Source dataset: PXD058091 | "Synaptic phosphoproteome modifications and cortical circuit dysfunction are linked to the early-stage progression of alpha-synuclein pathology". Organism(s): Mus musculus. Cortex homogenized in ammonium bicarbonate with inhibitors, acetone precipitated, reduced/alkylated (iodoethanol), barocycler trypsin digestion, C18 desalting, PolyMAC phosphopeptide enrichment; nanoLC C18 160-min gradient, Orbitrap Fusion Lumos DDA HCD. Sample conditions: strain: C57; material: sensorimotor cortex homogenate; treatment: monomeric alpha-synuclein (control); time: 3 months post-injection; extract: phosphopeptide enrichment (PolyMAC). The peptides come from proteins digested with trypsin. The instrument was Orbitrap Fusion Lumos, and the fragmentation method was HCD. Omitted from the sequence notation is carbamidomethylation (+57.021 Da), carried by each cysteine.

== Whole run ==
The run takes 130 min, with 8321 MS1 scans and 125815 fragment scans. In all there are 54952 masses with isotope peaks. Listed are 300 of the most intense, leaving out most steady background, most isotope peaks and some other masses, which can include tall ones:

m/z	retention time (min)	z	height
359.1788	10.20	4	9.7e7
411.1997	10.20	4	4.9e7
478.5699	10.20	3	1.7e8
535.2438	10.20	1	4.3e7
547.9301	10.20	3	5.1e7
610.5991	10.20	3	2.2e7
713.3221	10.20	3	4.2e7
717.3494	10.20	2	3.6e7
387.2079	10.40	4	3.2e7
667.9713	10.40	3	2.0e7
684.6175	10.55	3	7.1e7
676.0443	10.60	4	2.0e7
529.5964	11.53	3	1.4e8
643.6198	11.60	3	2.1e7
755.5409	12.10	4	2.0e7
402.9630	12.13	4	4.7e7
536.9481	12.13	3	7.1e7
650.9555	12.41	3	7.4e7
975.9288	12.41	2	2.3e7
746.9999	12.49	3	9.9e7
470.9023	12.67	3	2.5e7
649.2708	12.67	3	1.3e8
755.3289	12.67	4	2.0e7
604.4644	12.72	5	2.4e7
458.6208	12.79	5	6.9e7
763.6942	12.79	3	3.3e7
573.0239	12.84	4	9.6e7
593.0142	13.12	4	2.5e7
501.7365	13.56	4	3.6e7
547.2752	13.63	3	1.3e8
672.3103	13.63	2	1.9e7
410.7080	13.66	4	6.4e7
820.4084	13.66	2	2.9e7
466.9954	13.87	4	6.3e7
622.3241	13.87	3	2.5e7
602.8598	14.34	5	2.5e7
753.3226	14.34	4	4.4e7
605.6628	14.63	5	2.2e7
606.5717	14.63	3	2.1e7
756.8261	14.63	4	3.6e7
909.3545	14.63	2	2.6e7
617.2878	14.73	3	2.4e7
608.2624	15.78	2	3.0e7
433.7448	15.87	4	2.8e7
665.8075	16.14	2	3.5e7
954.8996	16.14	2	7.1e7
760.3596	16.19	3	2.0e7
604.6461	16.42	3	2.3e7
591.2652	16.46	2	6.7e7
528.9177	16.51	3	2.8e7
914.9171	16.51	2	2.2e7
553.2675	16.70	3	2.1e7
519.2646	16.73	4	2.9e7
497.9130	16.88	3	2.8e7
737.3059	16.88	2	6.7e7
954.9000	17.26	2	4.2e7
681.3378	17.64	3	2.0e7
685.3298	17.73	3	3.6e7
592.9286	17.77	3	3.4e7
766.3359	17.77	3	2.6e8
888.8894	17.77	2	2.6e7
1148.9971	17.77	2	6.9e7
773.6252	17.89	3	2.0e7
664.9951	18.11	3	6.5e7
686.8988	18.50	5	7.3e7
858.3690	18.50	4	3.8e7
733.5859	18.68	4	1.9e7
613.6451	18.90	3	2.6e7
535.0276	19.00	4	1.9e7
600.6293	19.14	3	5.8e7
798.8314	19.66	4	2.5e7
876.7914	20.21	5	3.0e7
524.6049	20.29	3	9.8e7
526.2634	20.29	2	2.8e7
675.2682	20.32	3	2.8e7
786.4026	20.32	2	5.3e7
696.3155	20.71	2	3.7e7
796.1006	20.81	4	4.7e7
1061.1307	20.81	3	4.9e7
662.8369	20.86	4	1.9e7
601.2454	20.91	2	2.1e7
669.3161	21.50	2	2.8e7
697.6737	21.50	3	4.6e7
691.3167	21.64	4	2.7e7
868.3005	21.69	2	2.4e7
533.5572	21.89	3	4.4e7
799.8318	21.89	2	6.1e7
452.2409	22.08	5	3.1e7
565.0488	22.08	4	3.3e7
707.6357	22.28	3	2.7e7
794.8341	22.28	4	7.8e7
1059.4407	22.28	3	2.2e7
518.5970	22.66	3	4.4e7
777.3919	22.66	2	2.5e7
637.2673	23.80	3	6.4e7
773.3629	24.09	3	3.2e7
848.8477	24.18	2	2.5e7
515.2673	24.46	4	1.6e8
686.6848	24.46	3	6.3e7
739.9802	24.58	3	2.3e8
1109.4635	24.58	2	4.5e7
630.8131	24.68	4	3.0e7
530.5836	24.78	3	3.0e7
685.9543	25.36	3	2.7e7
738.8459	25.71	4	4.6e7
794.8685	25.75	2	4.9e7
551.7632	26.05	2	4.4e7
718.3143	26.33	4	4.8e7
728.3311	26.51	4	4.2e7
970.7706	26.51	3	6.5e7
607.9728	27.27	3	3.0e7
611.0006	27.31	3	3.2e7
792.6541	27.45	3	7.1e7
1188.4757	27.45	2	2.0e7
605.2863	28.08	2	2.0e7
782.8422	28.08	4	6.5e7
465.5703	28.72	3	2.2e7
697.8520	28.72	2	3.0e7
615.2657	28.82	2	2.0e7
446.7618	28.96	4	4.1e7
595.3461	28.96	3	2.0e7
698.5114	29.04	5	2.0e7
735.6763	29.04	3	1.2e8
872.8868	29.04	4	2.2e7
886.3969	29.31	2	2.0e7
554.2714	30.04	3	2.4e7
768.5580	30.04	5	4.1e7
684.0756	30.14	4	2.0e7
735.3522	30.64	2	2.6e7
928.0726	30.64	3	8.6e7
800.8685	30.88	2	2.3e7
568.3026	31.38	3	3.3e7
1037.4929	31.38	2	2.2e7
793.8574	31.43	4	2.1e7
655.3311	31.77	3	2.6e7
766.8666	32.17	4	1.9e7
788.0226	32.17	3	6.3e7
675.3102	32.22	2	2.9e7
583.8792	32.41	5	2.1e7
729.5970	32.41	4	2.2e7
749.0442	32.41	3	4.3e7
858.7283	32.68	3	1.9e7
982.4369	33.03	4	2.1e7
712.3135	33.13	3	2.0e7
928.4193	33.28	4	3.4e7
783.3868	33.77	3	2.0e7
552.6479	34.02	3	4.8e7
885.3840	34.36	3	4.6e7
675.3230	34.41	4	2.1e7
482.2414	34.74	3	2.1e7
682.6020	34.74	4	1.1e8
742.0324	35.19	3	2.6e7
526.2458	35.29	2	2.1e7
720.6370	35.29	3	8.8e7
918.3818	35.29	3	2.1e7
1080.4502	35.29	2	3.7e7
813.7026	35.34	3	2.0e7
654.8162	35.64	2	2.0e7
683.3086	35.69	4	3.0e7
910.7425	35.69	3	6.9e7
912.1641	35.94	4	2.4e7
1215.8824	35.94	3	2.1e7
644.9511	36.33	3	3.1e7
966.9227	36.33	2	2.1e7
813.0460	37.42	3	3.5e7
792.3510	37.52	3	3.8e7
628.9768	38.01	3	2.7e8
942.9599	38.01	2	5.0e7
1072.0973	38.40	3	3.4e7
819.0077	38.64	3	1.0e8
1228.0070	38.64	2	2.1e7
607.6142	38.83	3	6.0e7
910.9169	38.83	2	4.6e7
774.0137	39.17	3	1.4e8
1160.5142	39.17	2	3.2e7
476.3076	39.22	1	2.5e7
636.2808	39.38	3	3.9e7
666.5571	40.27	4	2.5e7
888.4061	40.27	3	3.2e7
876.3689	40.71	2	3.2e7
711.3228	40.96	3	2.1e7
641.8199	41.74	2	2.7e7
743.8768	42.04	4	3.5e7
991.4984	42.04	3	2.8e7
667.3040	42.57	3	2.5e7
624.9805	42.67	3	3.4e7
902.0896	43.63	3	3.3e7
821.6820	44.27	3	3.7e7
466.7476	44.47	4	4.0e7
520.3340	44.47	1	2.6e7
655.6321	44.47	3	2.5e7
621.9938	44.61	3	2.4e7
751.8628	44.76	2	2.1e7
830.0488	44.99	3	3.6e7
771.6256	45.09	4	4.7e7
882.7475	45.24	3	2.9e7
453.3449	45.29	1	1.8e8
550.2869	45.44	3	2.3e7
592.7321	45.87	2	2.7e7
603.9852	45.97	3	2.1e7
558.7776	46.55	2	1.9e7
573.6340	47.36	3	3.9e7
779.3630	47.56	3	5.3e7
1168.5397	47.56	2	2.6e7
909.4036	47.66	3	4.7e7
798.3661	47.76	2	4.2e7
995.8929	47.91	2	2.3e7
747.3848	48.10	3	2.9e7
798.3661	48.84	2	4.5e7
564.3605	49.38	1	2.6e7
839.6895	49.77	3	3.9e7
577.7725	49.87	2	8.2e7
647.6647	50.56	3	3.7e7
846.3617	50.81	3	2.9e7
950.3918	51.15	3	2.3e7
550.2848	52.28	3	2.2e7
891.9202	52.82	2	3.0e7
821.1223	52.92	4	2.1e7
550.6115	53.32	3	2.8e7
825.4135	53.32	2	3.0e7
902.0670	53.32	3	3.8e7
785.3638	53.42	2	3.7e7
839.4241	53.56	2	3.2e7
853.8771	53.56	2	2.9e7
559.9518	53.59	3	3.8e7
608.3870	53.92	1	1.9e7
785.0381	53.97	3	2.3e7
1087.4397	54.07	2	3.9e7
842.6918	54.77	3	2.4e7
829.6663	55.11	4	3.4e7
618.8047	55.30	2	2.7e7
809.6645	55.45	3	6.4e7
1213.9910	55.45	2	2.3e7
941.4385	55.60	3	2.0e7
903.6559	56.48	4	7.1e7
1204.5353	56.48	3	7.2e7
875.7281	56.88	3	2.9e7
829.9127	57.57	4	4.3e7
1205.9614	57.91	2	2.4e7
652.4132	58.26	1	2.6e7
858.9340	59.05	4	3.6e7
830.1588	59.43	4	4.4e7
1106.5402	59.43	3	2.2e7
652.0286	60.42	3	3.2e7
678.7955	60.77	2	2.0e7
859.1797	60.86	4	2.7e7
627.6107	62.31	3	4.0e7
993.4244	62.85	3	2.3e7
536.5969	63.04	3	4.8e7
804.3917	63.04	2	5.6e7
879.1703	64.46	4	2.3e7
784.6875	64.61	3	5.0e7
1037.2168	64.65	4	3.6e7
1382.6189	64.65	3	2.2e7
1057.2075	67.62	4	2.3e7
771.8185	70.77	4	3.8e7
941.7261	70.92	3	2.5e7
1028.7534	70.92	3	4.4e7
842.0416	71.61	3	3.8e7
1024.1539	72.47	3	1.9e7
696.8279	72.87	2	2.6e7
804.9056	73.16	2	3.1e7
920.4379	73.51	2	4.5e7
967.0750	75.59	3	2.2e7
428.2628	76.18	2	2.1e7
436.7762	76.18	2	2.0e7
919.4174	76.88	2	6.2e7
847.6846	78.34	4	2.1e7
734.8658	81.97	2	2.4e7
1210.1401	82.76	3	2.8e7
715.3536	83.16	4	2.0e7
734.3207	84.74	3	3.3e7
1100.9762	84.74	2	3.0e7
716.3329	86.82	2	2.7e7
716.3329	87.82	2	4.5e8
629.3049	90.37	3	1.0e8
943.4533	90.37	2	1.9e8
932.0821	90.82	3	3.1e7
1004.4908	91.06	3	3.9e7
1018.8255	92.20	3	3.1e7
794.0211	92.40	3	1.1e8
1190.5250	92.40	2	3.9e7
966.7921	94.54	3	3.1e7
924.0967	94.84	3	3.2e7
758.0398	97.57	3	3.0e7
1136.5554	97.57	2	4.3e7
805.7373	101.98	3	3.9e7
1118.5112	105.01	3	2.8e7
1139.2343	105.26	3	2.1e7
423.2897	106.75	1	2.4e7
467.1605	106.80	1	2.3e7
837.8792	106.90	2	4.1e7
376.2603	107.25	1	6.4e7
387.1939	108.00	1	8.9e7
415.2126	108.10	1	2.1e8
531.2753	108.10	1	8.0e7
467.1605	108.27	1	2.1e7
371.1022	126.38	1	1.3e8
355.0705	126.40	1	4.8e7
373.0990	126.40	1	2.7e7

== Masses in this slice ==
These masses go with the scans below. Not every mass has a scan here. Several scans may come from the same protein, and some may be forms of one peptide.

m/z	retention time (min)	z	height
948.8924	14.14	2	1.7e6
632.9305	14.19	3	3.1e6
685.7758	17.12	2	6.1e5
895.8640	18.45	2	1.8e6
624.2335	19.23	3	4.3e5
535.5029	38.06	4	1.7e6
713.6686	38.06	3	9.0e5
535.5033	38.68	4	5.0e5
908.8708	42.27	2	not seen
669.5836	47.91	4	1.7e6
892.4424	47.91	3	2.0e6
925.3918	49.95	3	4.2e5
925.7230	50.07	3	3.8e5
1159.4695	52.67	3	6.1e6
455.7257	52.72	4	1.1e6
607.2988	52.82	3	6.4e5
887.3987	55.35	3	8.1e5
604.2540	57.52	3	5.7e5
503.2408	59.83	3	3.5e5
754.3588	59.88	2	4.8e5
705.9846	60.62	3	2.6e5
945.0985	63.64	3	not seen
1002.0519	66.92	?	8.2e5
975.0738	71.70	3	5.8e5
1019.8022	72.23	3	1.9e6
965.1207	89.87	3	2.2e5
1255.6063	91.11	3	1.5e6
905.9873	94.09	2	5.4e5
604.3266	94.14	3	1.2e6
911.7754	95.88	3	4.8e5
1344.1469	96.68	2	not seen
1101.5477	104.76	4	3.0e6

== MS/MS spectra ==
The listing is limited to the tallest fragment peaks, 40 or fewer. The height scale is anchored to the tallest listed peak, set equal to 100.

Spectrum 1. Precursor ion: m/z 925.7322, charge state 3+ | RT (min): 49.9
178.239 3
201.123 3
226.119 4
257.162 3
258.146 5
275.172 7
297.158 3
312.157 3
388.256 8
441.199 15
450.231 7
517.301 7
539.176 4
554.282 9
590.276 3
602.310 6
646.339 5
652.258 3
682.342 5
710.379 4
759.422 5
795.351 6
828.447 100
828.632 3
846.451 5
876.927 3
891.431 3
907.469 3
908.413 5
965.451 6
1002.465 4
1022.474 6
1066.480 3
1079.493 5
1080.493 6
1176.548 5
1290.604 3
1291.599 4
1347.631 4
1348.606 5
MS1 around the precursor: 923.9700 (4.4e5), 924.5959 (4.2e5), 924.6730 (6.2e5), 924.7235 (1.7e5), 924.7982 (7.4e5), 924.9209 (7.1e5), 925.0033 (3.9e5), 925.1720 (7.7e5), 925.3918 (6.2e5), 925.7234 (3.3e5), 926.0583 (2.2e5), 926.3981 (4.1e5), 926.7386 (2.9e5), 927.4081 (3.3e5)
Top hit: SLSCHSVGSMDS[+79.9663]VGGGPGGGLTEDSSTR as its M+1 isotope [very weak]; SLSCHS[+79.9663]VGSMDSVGGGPGGGLTEDSSTR as its M+1 isotope [very weak]; SLS[+79.9663]CHSVGSMDSVGGGPGGGLTEDSSTR as its M+1 isotope [very weak]; SLSCHSVGS[+79.9663]MDSVGGGPGGGLTEDSSTR as its M+1 isotope [very weak]
The peaks do not settle the modification site.
Fragment matches (first sequence):
y4: 450.231
y7: 795.351
y9: 965.451
y10: 1022.474
y11: 1079.493
y12: 1176.548
y14: 1290.604
y15: 1347.631
b2: 201.123
y11 13C: 1080.493
y14 13C: 1291.599

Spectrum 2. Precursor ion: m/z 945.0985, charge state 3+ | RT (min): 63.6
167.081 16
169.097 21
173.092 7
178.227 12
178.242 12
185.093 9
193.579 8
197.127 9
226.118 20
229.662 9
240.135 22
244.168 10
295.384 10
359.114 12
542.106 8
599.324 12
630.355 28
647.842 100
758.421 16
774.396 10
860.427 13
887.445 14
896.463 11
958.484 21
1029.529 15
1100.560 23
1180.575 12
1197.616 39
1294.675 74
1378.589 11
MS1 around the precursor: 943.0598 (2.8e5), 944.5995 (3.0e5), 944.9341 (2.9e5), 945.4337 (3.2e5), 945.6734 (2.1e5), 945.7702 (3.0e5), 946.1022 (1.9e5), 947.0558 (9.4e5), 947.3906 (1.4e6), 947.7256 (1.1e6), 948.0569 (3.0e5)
Top hit: [-17.0265]-QM[+15.9949]HVSS[+79.9663]VDYGNELPPAAAEQPTSIGR [very weak]; [-17.0265]-QM[+15.9949]HVS[+79.9663]SVDYGNELPPAAAEQPTSIGR [very weak]; [-17.0265]-QM[+15.9949]HVSSVDY[+79.9663]GNELPPAAAEQPTSIGR [very weak]
The peaks do not settle the modification site.
Fragment matches (first sequence):
y6: 630.355
y7: 758.421
y8: 887.445
y9: 958.484
y10: 1029.529
y11: 1100.560
y12: 1197.616
y12^2: 599.324
y13: 1294.675
y13^2: 647.842
y12-17: 1180.575
internal PA: 169.097
internal QP: 226.118
internal PAA: 240.135

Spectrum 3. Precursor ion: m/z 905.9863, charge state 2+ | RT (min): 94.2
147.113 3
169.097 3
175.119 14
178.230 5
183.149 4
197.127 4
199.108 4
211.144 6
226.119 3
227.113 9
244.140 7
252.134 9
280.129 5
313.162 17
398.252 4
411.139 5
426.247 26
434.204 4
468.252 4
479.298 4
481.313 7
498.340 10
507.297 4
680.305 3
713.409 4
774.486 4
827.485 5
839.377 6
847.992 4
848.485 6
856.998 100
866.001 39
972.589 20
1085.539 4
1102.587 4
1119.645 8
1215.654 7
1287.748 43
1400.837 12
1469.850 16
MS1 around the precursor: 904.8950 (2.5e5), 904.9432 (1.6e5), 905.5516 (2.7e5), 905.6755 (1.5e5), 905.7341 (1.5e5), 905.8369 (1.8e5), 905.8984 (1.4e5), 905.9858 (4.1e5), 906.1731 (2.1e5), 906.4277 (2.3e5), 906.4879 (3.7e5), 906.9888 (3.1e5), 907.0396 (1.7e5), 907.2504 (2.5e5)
Top hit: SRS[+79.9663]LPAFPTYLPLIR [very strong]
Fragment matches:
y1: 175.119
y4: 498.340
y6: 774.486
y8: 972.589
y9: 1119.645
y11: 1287.748
y12: 1400.837
b2: 244.140
b3: 411.139
b7: 839.377
y4-17: 481.313
y13-98: 1469.850
b2-17: 227.113
b3-98: 313.162
b4-98: 426.247
b11-98: 1215.654
parent-98^2: 856.998
internal PA: 169.097
internal LP-28: 183.149
internal PT: 199.108
internal LP: 211.144

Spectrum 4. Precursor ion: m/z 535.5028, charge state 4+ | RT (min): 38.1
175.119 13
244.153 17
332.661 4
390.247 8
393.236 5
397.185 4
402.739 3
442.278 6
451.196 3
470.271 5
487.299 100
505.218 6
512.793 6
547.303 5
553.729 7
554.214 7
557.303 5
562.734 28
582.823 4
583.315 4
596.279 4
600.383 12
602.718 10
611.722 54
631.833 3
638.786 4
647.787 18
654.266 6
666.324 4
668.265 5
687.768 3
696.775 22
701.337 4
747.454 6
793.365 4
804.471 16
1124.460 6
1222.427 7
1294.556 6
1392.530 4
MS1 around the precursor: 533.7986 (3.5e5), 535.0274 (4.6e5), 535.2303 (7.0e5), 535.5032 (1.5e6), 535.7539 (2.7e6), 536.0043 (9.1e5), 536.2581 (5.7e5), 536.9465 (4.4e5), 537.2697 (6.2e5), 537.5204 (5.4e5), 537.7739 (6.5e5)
Top hit: RVHSDS[+79.9663]ETDDIGFIPSKR [weak]; RVHS[+79.9663]DSETDDIGFIPSKR [weak]
The peaks do not settle the modification site.
Fragment matches (first sequence):
y1: 175.119
y3: 390.247
y4: 487.299
y4^2: 244.153
y5: 600.383
y6: 747.454
y7: 804.471
y7^2: 402.739
b3: 393.236
b9^2: 554.214
b10: 1222.427
b10^2: 611.722
b11^2: 668.265
b12^2: 696.775
y4-17: 470.271
b6-98^2: 332.661
b7-98: 793.365
b7-98^2: 397.185
b9-98^2: 505.218
b10-98: 1124.460
b10-98^2: 562.734
b10-18^2: 602.718
b12-98: 1294.556
b12-98^2: 647.787
b12-18^2: 687.768

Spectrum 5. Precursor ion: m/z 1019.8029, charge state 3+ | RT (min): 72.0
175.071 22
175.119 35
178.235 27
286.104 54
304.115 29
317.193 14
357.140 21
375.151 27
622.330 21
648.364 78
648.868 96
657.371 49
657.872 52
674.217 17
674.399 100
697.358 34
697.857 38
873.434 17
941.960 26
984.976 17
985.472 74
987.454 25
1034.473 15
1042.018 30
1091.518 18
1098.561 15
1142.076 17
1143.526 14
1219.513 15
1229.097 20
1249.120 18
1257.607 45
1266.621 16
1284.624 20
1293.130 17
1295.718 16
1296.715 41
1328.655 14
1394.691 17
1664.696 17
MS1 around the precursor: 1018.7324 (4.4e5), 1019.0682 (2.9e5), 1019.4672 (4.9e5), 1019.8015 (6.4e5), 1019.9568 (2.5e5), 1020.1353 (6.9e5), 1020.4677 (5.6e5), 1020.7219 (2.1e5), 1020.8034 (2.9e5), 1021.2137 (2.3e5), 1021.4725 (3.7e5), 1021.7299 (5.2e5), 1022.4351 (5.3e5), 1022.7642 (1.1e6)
Top hit: SSEAAGSSSLISHCSSDPADRLS[+79.9663]PFLAAR as its M+1 isotope [strong]
Fragment matches:
y1: 175.119
y3: 317.193
y6: 674.399
y12^2: 697.358
b2: 175.071
b3: 304.115
b4: 375.151
y6-17: 657.371
y12-98: 1295.718
y12-98^2: 648.364
y18-98^2: 984.976
b3-18: 286.104
b4-18: 357.140
y12-98^2 13C: 648.868
y12^2 13C: 697.857
y18-98^2 13C: 985.472
y12-98 13C: 1296.715

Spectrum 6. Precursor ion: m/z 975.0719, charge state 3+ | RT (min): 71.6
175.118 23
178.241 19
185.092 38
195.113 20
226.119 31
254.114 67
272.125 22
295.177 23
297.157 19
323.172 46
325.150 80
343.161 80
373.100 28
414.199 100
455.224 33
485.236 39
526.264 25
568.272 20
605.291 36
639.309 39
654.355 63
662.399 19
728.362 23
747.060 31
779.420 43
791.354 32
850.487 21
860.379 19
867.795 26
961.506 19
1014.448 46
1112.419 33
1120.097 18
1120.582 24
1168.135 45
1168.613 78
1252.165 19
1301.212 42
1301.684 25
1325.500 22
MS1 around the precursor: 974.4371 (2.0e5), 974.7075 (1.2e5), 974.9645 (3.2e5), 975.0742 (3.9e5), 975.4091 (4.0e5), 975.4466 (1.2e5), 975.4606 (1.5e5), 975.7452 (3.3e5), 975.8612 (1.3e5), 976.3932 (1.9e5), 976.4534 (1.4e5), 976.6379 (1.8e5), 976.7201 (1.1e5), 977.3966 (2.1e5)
Top hit: [+42.0106]-AASAAATAAASAATAASAASGS[+79.9663]PGS[+79.9663]GEGSAGGEK [moderate]; [+42.0106]-AASAAATAAAS[+79.9663]AATAASAASGSPGS[+79.9663]GEGSAGGEK [very weak]; [+42.0106]-AASAAATAAASAATAASAAS[+79.9663]GSPGS[+79.9663]GEGSAGGEK [very weak]
The peaks do not settle the modification site.
Fragment matches (first sequence):
y7: 605.291
y9: 791.354
y12: 1112.419
b2: 185.092
b3: 272.125
b4: 343.161
b5: 414.199
b6: 485.236
b9: 728.362
y10-98: 860.379
y12-98: 1014.448
y15-98: 1325.500
b3-18: 254.114
b4-18: 325.150
b7-18: 568.272
b8-18: 639.309

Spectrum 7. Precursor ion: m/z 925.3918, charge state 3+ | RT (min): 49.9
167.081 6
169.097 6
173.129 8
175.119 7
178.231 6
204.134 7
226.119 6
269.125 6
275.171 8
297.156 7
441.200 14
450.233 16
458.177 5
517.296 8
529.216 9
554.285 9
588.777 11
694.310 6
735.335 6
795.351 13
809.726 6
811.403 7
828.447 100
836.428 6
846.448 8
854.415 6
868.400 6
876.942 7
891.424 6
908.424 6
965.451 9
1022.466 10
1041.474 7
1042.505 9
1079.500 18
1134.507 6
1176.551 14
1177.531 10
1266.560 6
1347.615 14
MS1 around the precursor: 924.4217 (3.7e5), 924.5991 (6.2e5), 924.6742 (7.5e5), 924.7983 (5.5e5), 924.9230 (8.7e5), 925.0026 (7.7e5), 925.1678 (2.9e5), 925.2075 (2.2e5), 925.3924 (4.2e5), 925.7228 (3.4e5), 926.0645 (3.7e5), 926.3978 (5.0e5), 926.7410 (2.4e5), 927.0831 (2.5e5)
Top hit: S[+79.9663]LSCHSVGSMDSVGGGPGGGLTEDSSTR [very weak]; SLSCHS[+79.9663]VGSMDSVGGGPGGGLTEDSSTR [very weak]; SLS[+79.9663]CHSVGSMDSVGGGPGGGLTEDSSTR [very weak]; SLSCHSVGS[+79.9663]MDSVGGGPGGGLTEDSSTR [very weak]
The peaks do not settle the modification site.
Fragment matches (first sequence):
y1: 175.119
y4: 450.233
y6: 694.310
y7: 795.351
y8: 908.424
y9: 965.451
y10: 1022.466
y11: 1079.500
y12: 1176.551
y12^2: 588.777
y15: 1347.615
internal GGGP: 269.125

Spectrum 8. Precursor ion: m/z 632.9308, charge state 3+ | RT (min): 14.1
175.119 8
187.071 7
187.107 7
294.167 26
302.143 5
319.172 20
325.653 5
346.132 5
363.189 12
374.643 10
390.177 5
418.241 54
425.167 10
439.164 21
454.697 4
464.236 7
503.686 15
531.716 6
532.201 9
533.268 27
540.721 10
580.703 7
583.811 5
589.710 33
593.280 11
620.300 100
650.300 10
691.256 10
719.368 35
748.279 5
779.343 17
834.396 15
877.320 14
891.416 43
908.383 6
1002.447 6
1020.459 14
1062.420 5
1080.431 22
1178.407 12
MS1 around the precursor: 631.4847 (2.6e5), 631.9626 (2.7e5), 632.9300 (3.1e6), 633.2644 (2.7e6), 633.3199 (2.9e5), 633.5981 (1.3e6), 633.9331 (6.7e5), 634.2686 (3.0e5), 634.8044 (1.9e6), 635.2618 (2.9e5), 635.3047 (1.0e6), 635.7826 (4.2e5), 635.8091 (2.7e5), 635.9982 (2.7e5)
Top hit: RHS[+79.9663]TEGEEGDVSDVGSR [strong]; RHST[+79.9663]EGEEGDVSDVGSR [very weak]
The peaks do not settle the modification site.
Fragment matches (first sequence):
y1: 175.119
y3: 319.172
y4: 418.241
y5: 533.268
y6: 620.300
y7: 719.368
y8: 834.396
y9: 891.416
y10: 1020.459
b2: 294.167
b5: 691.256
b5^2: 346.132
b6: 748.279
b6^2: 374.643
b7: 877.320
b7^2: 439.164
b8^2: 503.686
b9^2: 532.201
b10: 1178.407
b10^2: 589.710
y3-17: 302.143
y10-18: 1002.447
b3-98: 363.189
b4-98: 464.236
b5-98: 593.280
b6-98: 650.300
b6-98^2: 325.653
b7-98: 779.343
b7-98^2: 390.177
b8-98: 908.383
b8-98^2: 454.697
b10-98: 1080.431
b10-98^2: 540.721
b10-18^2: 580.703
internal EG: 187.071
internal VS: 187.107

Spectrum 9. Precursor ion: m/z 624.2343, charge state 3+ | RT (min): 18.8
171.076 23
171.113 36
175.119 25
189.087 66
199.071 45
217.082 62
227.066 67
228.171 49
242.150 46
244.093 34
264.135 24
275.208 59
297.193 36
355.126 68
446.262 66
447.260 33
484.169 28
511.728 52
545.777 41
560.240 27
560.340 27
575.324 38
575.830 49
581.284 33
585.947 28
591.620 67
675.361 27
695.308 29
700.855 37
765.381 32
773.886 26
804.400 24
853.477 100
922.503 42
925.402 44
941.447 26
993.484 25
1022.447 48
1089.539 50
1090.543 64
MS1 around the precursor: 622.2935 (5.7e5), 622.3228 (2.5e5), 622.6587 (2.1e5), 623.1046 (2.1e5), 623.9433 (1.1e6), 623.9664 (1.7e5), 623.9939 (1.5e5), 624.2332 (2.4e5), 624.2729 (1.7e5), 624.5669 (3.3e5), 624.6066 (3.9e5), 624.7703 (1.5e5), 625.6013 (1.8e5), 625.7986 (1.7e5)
Top hit: SENSSTQS[+79.9663]S[+79.9663]PEMPTTK [very weak]; SENSST[+79.9663]QSS[+79.9663]PEMPTTK [very weak]; SENSS[+79.9663]TQSS[+79.9663]PEMPTTK [very weak]; SENS[+79.9663]STQSS[+79.9663]PEMPTTK [very weak]
The peaks do not settle the modification site.
Fragment matches (first sequence):
y4: 446.262
b2: 217.082
b2-18: 199.071
a2: 189.087

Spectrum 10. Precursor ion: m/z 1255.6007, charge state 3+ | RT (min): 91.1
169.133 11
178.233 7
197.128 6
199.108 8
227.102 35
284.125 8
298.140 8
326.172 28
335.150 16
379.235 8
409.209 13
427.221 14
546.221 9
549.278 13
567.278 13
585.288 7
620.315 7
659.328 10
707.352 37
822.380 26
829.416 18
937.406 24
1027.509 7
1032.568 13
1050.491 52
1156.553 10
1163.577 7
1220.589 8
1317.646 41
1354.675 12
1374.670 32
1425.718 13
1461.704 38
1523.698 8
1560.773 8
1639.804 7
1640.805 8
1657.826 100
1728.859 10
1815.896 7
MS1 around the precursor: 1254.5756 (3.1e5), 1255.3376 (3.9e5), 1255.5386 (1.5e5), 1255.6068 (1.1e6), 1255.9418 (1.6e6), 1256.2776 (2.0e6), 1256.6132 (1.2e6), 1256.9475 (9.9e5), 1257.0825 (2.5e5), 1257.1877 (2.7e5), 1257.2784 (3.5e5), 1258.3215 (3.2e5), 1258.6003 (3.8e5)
Top hit: LAS[+79.9663]PSGSTSSGLEVVAPEVTSAPVSGPGILDDSATICR [weak]; LASPS[+79.9663]GSTSSGLEVVAPEVTSAPVSGPGILDDSATICR [very weak]; LASPSGS[+79.9663]TSSGLEVVAPEVTSAPVSGPGILDDSATICR [very weak]; LASPSGSTS[+79.9663]SGLEVVAPEVTSAPVSGPGILDDSATICR [very weak]
The peaks do not settle the modification site.
Fragment matches (first sequence):
y2: 335.150
y4: 549.278
y5: 620.315
y6: 707.352
y7: 822.380
y8: 937.406
y9: 1050.491
y10: 1163.577
y11: 1220.589
y12: 1317.646
y12^2: 659.328
y13: 1374.670
y14: 1461.704
y15: 1560.773
y16: 1657.826
y16^2: 829.416
y17: 1728.859
y18: 1815.896
b16: 1523.698
y16-18: 1639.804
y16-17: 1640.805
b12-98: 1027.509
b13-98: 1156.553
b15-98: 1354.675
b16-98: 1425.718
internal PV-28: 169.133
internal PV: 197.128
internal PE-28: 199.108
internal PE: 227.102
internal APE: 298.140
internal PEV: 326.172
internal PEVT: 427.221
internal PEVTSA: 585.288

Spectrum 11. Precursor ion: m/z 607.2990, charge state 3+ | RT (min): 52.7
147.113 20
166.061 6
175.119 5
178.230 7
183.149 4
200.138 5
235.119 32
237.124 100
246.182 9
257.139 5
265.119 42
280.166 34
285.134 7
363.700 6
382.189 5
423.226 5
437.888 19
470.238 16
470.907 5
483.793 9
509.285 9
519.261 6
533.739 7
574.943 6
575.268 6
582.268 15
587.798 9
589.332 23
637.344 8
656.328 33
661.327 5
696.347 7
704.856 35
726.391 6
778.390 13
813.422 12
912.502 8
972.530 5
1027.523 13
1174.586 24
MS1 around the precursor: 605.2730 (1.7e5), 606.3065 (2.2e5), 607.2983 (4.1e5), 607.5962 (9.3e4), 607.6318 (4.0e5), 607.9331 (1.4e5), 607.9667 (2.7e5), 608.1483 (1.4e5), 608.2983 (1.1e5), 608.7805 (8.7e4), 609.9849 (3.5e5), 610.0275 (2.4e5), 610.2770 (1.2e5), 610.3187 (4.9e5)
Top hit: TYFPHFDVSHGSAQVK [very strong]
Fragment matches:
y1: 147.113
y2: 246.182
y6: 589.332
y7: 726.391
y7^2: 363.700
y8: 813.422
y9: 912.502
y10: 1027.523
y11: 1174.586
y11^2: 587.798
y12^2: 656.328
y13^2: 704.856
y13^3: 470.238
y14^2: 778.390
y14^3: 519.261
b2: 265.119
y13-17^2: 696.347
a2: 237.124
internal PH: 235.119
internal HF-28: 257.139
internal HF: 285.134
internal FPH: 382.189

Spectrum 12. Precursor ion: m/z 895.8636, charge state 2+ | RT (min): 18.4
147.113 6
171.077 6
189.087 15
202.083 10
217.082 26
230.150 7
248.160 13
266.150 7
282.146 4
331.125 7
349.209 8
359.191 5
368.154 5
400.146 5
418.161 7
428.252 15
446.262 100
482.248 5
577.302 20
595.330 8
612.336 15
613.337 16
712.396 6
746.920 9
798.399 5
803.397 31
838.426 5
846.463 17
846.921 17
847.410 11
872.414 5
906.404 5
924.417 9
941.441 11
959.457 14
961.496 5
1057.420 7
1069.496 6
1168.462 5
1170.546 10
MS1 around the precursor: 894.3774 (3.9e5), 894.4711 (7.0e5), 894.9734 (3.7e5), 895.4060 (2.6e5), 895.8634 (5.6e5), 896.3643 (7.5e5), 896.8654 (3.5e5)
Top hit: SENSSTQSS[+79.9663]PEMPTTK [strong]
Fragment matches:
y1: 147.113
y2: 248.160
y3: 349.209
y4: 446.262
y5: 577.302
y7: 803.397
y9: 1057.420
b2: 217.082
b3: 331.125
b4: 418.161
y2-18: 230.150
y4-18: 428.252
y8-98: 872.414
y9-98: 959.457
y10-17: 1168.462
b4-18: 400.146
a2: 189.087
internal NS: 202.083

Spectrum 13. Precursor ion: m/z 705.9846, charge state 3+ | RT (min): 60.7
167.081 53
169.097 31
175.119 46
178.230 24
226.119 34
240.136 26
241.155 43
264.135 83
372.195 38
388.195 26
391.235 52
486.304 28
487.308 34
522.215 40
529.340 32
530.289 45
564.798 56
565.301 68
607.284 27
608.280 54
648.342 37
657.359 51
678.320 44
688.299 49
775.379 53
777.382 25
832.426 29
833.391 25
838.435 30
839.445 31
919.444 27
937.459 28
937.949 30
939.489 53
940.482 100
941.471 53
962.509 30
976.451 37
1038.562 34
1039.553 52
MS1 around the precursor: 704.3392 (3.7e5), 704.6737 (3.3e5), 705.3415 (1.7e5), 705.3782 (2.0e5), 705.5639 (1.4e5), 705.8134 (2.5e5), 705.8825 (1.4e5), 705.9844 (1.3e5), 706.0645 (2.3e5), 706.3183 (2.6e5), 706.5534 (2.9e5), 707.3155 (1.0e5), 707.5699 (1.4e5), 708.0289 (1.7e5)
Top hit: SGLGLGAASAS[+79.9663]TSGSGPADSVMR [very weak]; SGLGLGAAS[+79.9663]ASTSGSGPADSVMR [very weak]; SGLGLGAASASTS[+79.9663]GSGPADSVMR [very weak]; S[+79.9663]GLGLGAASASTSGSGPADSVMR [very weak]
The peaks do not settle the modification site.
Fragment matches (first sequence):
y1: 175.119
y5: 607.284
y6: 678.320
y7: 775.379
y7^2: 388.195
y9: 919.444
y10: 976.451
y21-98^2: 937.459
b3-18: 240.136

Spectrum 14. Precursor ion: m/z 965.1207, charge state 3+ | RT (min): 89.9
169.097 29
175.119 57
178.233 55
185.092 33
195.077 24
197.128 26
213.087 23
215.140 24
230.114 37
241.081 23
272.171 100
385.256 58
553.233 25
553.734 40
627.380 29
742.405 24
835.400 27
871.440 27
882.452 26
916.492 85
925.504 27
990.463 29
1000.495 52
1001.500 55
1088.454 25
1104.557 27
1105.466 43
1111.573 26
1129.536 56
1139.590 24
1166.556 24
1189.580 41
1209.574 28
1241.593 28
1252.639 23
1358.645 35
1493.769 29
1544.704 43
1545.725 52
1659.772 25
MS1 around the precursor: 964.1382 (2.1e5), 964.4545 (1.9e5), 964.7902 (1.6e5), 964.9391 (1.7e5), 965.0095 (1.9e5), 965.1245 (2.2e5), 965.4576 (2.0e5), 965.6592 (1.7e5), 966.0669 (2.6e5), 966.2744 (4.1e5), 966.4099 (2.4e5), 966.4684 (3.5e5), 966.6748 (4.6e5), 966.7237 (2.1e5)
Top hit: ESRT[+79.9663]PEELTILGETQEEEDEILPR [weak]; ES[+79.9663]RTPEELTILGETQEEEDEILPR [very weak]
The peaks do not settle the modification site.
Fragment matches (first sequence):
y1: 175.119
y2: 272.171
y3: 385.256
y5: 627.380
y6: 742.405
y8: 1000.495
y9: 1129.536
y11: 1358.645
y13: 1544.704
b9-18: 1105.466
b9-18^2: 553.233
internal LT-18: 197.128
internal LT: 215.140
internal TQ: 230.114
y8 13C: 1001.500

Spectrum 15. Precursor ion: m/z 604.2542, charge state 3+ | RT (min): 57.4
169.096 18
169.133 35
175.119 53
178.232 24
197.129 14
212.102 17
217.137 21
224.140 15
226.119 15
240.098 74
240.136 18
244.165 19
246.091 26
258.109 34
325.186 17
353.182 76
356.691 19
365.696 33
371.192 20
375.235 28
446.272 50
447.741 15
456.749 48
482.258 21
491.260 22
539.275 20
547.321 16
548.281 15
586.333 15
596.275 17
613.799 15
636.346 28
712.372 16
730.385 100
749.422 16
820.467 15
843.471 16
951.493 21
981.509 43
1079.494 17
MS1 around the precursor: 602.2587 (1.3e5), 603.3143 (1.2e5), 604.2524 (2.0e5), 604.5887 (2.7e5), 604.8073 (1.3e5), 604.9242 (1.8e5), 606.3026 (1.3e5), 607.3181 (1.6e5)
Top hit: EQLMNSS[+79.9663]LGS[+79.9663]GTASLR [weak]; EQLMNS[+79.9663]SLGS[+79.9663]GTASLR [weak]
The peaks do not settle the modification site.
Fragment matches (first sequence):
y1: 175.119
y3: 375.235
y4: 446.272
y5: 547.321
b2: 258.109
b3: 371.192
y6-18: 586.333
y8-98: 730.385
y8-98^2: 365.696
y9-98: 843.471
b2-18: 240.098
b3-18: 353.182
internal MN: 246.091

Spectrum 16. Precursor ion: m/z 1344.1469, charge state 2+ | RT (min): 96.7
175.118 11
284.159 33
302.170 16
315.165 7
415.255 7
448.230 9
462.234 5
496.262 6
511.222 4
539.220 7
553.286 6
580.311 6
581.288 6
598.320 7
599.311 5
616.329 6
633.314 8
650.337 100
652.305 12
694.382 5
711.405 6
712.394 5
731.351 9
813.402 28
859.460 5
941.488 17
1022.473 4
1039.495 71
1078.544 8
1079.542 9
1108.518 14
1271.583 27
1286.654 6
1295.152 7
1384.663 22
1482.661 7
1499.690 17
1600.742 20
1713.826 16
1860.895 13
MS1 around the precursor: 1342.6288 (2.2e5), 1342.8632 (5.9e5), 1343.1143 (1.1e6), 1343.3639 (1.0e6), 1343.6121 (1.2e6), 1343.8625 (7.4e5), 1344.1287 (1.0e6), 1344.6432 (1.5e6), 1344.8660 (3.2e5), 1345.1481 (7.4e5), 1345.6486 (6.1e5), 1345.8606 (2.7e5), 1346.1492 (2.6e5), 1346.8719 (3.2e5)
Top hit: STLINSLFLTDLYS[+79.9663]PEYPGPSHR [very strong]
Fragment matches:
y1: 175.118
y4: 496.262
y5: 553.286
y6: 650.337
y7: 813.402
y9: 1039.495
y12: 1482.661
b3: 302.170
b4: 415.255
b6: 616.329
y6-17: 633.314
y9-17: 1022.473
y10-98: 1108.518
y11-98: 1271.583
y12-98: 1384.663
y13-98: 1499.690
y14-98: 1600.742
y15-98: 1713.826
y16-98: 1860.895
b3-18: 284.159
b6-18: 598.320
b6-17: 599.311
b7-18: 711.405
b7-17: 712.394
b8-17: 859.460
parent-98^2: 1295.152
internal INS: 315.165
internal NSLF: 462.234

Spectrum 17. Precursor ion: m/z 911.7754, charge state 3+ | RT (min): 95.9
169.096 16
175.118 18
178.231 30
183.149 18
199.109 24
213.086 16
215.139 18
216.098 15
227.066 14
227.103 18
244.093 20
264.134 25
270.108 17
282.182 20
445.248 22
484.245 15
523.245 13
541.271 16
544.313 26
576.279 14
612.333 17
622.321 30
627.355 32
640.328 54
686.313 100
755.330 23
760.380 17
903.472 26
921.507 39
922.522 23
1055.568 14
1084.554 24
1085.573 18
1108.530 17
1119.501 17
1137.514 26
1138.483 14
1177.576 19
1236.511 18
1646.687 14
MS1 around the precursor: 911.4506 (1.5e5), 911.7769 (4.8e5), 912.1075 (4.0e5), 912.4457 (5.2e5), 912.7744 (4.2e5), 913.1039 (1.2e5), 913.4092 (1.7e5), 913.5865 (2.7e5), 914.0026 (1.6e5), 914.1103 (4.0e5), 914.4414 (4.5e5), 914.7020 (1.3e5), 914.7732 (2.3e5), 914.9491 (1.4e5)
Top hit: GPDTGLVPLAYVTLTPTPSS[+79.9663]PPGSSQN [weak]; GPDTGLVPLAYVTLTPT[+79.9663]PSSPPGSSQN [very weak]; GPDTGLVPLAYVTLT[+79.9663]PTPSSPPGSSQN [very weak]
The peaks do not settle the modification site.
Fragment matches (first sequence):
y7: 686.313
b3: 270.108
b6: 541.271
b7: 640.328
b10: 921.507
b11: 1084.554
y2-17: 244.093
y8-98: 755.330
y12-98: 1137.514
b6-18: 523.245
b7-18: 622.321
a7: 612.333
internal PLA: 282.182
internal PLAY: 445.248
internal PLAYV: 544.313

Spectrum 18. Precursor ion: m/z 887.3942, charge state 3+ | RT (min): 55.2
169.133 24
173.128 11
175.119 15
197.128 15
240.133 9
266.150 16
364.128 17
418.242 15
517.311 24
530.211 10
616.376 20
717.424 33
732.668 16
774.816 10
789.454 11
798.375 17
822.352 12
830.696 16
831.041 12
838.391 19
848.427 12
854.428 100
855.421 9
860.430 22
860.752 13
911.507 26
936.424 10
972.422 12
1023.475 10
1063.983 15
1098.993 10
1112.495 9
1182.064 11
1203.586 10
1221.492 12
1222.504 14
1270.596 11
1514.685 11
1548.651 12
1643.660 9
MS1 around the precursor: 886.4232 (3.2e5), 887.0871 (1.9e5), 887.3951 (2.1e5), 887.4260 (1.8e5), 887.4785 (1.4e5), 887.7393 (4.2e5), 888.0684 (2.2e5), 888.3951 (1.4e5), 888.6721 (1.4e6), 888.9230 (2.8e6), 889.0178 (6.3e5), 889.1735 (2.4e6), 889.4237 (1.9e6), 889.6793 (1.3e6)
Top hit: AVPVS[+79.9663]PSAVEEDEDEDGHTVVATAR [strong]
Fragment matches:
y1: 175.119
y4: 418.242
y5: 517.311
y6: 616.376
y7: 717.424
y9: 911.507
y12: 1270.596
y14: 1514.685
y15^2: 822.352
y17^2: 936.424
y20^2: 1063.983
y23^3: 830.696
internal PVS[+79.9663]: 364.128

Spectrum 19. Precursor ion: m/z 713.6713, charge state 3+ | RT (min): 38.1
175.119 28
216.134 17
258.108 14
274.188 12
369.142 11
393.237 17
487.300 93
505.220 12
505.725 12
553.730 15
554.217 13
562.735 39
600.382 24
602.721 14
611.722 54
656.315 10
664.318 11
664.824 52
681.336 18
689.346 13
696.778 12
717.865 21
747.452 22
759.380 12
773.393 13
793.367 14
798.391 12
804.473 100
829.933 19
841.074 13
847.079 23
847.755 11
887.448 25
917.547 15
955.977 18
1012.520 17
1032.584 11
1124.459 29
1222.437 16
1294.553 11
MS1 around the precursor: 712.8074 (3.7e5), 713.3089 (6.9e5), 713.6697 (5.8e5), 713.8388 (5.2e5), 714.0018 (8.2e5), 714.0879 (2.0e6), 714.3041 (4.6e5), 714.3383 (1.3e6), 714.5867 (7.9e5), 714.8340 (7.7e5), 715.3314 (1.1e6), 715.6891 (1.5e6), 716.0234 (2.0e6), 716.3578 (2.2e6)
Top hit: RVHSDS[+79.9663]ETDDIGFIPSKR [weak]; RVHS[+79.9663]DSETDDIGFIPSKR [weak]
The peaks do not settle the modification site.
Fragment matches (first sequence):
y1: 175.119
y4: 487.300
y5: 600.382
y6: 747.452
y7: 804.473
y8: 917.547
y9: 1032.584
y12^2: 689.346
b3: 393.237
b10: 1222.437
b10^2: 611.722
b12^2: 696.778
b6-98: 664.318
b7-98: 793.367
b9-98^2: 505.220
b10-98: 1124.459
b10-98^2: 562.735
b10-18^2: 602.721
b12-98: 1294.553
internal SK: 216.134
b9-98^2 13C: 505.725

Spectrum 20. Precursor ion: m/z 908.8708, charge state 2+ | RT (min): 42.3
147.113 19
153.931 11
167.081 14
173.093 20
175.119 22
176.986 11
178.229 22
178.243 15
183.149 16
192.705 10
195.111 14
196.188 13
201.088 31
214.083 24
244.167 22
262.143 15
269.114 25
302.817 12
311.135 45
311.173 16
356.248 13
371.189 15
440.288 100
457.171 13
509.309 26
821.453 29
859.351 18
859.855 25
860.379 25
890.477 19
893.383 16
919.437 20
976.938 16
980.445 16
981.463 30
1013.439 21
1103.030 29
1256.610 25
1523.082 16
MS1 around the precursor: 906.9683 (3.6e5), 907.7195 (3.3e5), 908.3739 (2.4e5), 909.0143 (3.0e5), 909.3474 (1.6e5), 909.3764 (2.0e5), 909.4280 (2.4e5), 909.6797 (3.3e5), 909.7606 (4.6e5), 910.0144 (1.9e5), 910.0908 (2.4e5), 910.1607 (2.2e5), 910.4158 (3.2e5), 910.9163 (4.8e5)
Top hit: AELGMNDS[+79.9663]PSQS[+79.9663]PPVK [strong]
Fragment matches:
y1: 147.113
y4: 440.288
y8: 919.437
b2: 201.088
b4: 371.189
y5-98: 509.309
y8-98: 821.453
a2: 173.093

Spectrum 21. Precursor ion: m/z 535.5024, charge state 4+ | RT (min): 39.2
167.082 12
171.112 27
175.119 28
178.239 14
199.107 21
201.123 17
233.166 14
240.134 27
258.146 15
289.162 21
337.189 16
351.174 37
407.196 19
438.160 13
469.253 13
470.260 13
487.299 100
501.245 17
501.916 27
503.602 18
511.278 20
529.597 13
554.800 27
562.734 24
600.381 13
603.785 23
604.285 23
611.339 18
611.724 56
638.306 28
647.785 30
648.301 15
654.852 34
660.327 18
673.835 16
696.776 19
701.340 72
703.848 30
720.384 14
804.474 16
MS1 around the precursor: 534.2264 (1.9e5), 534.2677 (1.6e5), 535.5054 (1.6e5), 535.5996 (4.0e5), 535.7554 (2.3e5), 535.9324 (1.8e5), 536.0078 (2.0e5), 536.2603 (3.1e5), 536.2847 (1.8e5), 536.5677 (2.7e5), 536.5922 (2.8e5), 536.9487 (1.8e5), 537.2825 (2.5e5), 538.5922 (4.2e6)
Top hit: RVHSDS[+79.9663]ETDDIGFIPSKR [very weak]; RVHS[+79.9663]DSETDDIGFIPSKR [very weak]; RVHSDSET[+79.9663]DDIGFIPSKR [very weak]
The peaks do not settle the modification site.
Fragment matches (first sequence):
y1: 175.119
y4: 487.299
y5: 600.381
y7: 804.474
b10^2: 611.724
b12^2: 696.776
b10-98^2: 562.734
b12-98^2: 647.785

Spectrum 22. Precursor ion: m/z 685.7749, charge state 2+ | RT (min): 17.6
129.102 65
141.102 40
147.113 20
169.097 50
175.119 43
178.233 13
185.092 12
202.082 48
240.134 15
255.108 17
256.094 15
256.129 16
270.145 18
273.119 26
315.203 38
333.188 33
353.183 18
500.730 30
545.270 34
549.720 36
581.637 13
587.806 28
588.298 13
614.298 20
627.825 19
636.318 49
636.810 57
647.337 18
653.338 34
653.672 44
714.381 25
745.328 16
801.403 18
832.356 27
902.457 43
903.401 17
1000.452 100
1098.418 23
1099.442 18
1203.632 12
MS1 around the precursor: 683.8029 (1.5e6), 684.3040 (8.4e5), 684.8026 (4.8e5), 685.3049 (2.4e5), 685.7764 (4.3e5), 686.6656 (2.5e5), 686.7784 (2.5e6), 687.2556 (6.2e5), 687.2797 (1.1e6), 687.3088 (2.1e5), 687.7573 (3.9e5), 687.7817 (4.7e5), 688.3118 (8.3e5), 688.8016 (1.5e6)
Top hit: NSAPASMS[+79.9663]PDGTR [very strong]
Fragment matches:
y1: 175.119
y3: 333.188
y5: 545.270
y10: 1098.418
y10^2: 549.720
b2: 202.082
b3: 273.119
y7-98: 745.328
y8-98: 832.356
y9-98: 903.401
y10-98: 1000.452
y10-98^2: 500.730
b3-18: 255.108
b3-17: 256.094
internal AP-28: 141.102
internal AP: 169.097
internal APA: 240.134
internal SAP: 256.129

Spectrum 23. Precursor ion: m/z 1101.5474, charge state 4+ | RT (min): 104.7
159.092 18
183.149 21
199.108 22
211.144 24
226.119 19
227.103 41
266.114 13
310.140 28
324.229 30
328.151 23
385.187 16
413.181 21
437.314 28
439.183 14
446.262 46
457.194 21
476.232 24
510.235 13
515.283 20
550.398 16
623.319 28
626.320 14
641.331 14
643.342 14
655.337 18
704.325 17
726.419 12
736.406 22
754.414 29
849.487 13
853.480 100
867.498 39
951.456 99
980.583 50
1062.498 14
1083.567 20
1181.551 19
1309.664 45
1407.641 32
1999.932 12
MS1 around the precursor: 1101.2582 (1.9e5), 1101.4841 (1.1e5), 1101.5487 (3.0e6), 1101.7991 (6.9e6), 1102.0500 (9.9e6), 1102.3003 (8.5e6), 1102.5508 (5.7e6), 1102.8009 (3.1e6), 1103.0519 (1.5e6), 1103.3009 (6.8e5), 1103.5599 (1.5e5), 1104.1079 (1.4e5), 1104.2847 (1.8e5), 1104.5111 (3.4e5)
Top hit: EGPFPLILLPQFGGYWIEGTNHEISSLPETEPLQS[+79.9663]PTTK [strong]
Fragment matches:
y4: 446.262
y8: 951.456
y8^2: 476.232
y10: 1181.551
y12: 1407.641
y12^2: 704.325
b6: 641.331
b7: 754.414
b8: 867.498
b9: 980.583
y5-98: 515.283
y6-98: 643.342
y8-98: 853.480
y9-18: 1062.498
y10-98: 1083.567
y12-98: 1309.664
y12-98^2: 655.337
b3-18: 266.114
b4-18: 413.181
b5-18: 510.235
b6-18: 623.319
b7-18: 736.406
b8-18: 849.487
a7: 726.419
internal PL-28: 183.149
internal PT: 199.108
internal PL: 211.144
internal PQ: 226.119
internal PE: 227.103
internal PET-18: 310.140
internal PLI: 324.229
internal PET: 328.151
internal PLIL: 437.314
internal PETE: 457.194
internal PLILL: 550.398
imm W: 159.092

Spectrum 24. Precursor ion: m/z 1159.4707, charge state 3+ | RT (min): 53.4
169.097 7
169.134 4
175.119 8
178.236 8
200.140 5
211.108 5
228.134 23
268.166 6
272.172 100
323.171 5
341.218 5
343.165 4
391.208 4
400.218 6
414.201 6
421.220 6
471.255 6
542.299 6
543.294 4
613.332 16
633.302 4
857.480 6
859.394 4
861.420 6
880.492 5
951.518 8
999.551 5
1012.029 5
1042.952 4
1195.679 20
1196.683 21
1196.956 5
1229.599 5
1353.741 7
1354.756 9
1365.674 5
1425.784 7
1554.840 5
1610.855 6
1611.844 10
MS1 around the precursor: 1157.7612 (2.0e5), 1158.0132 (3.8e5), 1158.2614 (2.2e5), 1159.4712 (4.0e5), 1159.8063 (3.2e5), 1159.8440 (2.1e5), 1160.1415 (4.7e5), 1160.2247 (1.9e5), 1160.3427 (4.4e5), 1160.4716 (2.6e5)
Top hit: VQIPVS[+79.9663]HPDPEPVSDNEDDS[+79.9663]YDEEVHDPR [very weak]; VQIPVS[+79.9663]HPDPEPVS[+79.9663]DNEDDSYDEEVHDPR [very weak]; VQIPVSHPDPEPVS[+79.9663]DNEDDS[+79.9663]YDEEVHDPR [very weak]; VQIPVSHPDPEPVSDNEDDS[+79.9663]Y[+79.9663]DEEVHDPR [very weak]
The peaks do not settle the modification site.
Fragment matches (first sequence):
y1: 175.119
y2: 272.172
b2: 228.134
b3: 341.218
b2-17: 211.108
a2: 200.140

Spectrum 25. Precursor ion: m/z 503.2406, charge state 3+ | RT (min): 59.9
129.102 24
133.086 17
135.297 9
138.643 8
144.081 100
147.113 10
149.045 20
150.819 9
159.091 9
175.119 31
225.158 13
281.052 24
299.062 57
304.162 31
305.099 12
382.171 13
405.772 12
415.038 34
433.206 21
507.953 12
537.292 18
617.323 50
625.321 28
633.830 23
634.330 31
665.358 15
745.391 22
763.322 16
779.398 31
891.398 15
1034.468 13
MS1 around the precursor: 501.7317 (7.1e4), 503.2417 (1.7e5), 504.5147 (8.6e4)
Top hit: IGGDGAEYGAEALER [strong]
Fragment matches:
y1: 175.119
y2: 304.162
y5: 617.323
y7: 745.391
b8: 763.322
b10: 891.398
b5-18: 382.171

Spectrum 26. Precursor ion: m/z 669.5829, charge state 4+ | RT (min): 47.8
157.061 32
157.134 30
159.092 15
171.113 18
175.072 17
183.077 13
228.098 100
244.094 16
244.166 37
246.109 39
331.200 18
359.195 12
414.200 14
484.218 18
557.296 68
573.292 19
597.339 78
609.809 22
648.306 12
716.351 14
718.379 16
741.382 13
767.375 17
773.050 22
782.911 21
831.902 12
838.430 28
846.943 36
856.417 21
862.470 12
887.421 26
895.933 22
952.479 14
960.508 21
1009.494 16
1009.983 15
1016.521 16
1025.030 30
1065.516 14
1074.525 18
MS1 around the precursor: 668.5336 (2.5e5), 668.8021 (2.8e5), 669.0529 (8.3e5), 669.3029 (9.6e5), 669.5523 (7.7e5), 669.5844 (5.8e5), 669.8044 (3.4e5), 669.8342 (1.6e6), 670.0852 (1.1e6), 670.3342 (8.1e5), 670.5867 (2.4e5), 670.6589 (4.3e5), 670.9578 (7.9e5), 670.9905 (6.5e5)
Top hit: SSAIGIENIQEVQEKRES[+79.9663]PPAGQK [strong]
Fragment matches:
y6: 597.339
y13^2: 767.375
y14^2: 831.902
y15^2: 895.933
y16^2: 952.479
y17^2: 1009.494
y18^3: 716.351
y20^3: 773.050
b2: 175.072
b3: 246.109
b4: 359.195
y14-98^2: 782.911
y15-98^2: 846.943
y15-17^2: 887.421
y17-98^2: 960.508
y18-98^2: 1025.030
y18-17^2: 1065.516
b2-18: 157.061
b3-18: 228.098
a4: 331.200
internal IG: 171.113
internal EN: 244.094
internal GIEN: 414.200

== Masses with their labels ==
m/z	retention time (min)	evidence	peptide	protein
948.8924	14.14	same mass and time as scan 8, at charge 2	RHS[+79.9663]TEGEEGDVSDVGSR (site uncertain)	Fbxo41
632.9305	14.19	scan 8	RHS[+79.9663]TEGEEGDVSDVGSR (site uncertain)	Fbxo41
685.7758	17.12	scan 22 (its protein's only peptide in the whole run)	NSAPASMS[+79.9663]PDGTR	Dock4 (rests on one peptide)
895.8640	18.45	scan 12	SENSSTQSS[+79.9663]PEMPTTK	Rap1gap
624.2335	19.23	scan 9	SENSSTQS[+79.9663]S[+79.9663]PEMPTTK (only a guess)	Rap1gap, if the peptide is right
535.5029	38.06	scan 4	RVHSDS[+79.9663]ETDDIGFIPSKR (site uncertain)	Dlg4
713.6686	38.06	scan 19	RVHSDS[+79.9663]ETDDIGFIPSKR (site uncertain)	Dlg4
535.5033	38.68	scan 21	RVHSDS[+79.9663]ETDDIGFIPSKR (site uncertain)	Dlg4
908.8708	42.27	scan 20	AELGMNDS[+79.9663]PSQS[+79.9663]PPVK	Acss2
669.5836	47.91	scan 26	SSAIGIENIQEVQEKRES[+79.9663]PPAGQK	Rap1gap
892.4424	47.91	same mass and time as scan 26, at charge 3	SSAIGIENIQEVQEKRES[+79.9663]PPAGQK	Rap1gap
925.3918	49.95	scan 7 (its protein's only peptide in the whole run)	S[+79.9663]LSCHSVGSMDSVGGGPGGGLTEDSSTR (only a guess)	Nyap1, if the peptide is right (rests on one peptide)
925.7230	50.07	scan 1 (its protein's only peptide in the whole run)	SLSCHSVGSMDS[+79.9663]VGGGPGGGLTEDSSTR as its M+1 isotope (site uncertain)	Nyap1 (rests on one peptide)
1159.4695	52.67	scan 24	VQIPVS[+79.9663]HPDPEPVSDNEDDS[+79.9663]YDEEVHDPR (only a guess)	Tjp1, if the peptide is right
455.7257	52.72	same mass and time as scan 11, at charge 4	TYFPHFDVSHGSAQVK	Hba (or a close relative)
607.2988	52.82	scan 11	TYFPHFDVSHGSAQVK	Hba (or a close relative)
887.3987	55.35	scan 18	AVPVS[+79.9663]PSAVEEDEDEDGHTVVATAR	Tjp1
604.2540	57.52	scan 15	EQLMNSS[+79.9663]LGS[+79.9663]GTASLR (site uncertain)	Dlg4
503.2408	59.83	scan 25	IGGDGAEYGAEALER	a variant or close relative of Hba
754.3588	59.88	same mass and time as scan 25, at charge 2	IGGDGAEYGAEALER	a variant or close relative of Hba
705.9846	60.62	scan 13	SGLGLGAASAS[+79.9663]TSGSGPADSVMR (only a guess)	Map6, if the peptide is right
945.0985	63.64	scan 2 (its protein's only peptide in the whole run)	[-17.0265]-QM[+15.9949]HVSS[+79.9663]VDYGNELPPAAAEQPTSIGR (site uncertain)	Syt6 (rests on one peptide)
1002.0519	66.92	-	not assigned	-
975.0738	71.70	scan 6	[+42.0106]-AASAAATAAASAATAASAASGS[+79.9663]PGS[+79.9663]GEGSAGGEK (site uncertain)	Trim28
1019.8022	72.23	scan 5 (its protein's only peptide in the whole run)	SSEAAGSSSLISHCSSDPADRLS[+79.9663]PFLAAR as its M+1 isotope	Tbc1d24 (rests on one peptide)
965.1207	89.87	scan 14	ESRT[+79.9663]PEELTILGETQEEEDEILPR (site uncertain)	Clcn6
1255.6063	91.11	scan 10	LAS[+79.9663]PSGSTSSGLEVVAPEVTSAPVSGPGILDDSATICR (only a guess)	Trim28, if the peptide is right
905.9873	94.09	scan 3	SRS[+79.9663]LPAFPTYLPLIR	Lyst
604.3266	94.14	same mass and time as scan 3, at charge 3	SRS[+79.9663]LPAFPTYLPLIR	Lyst
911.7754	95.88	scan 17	GPDTGLVPLAYVTLTPTPSS[+79.9663]PPGSSQN (only a guess)	Rusc2, if the peptide is right
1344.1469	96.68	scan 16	STLINSLFLTDLYS[+79.9663]PEYPGPSHR	Septin7
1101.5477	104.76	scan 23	EGPFPLILLPQFGGYWIEGTNHEISSLPETEPLQS[+79.9663]PTTK	Rap1gap

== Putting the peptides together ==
- Scans 4, 15, 19 and 21: 2 peptides of Disks large homolog 4 (Dlg4, Q62108). These scans cover residues 409-424 and 475-492 of its 724 residues.
- Scans 11 and 25: 2 peptides of Hemoglobin subunit alpha (Hba, P01942) or of its close relatives.
- Scans 12, 23 and 26: 3 peptides of Rap1 GTPase-activating protein 1 (Rap1gap, A2ALS5). These scans cover residues 40-78, 498-521 and 534-549 of its 663 residues. Scan 9 may belong here too.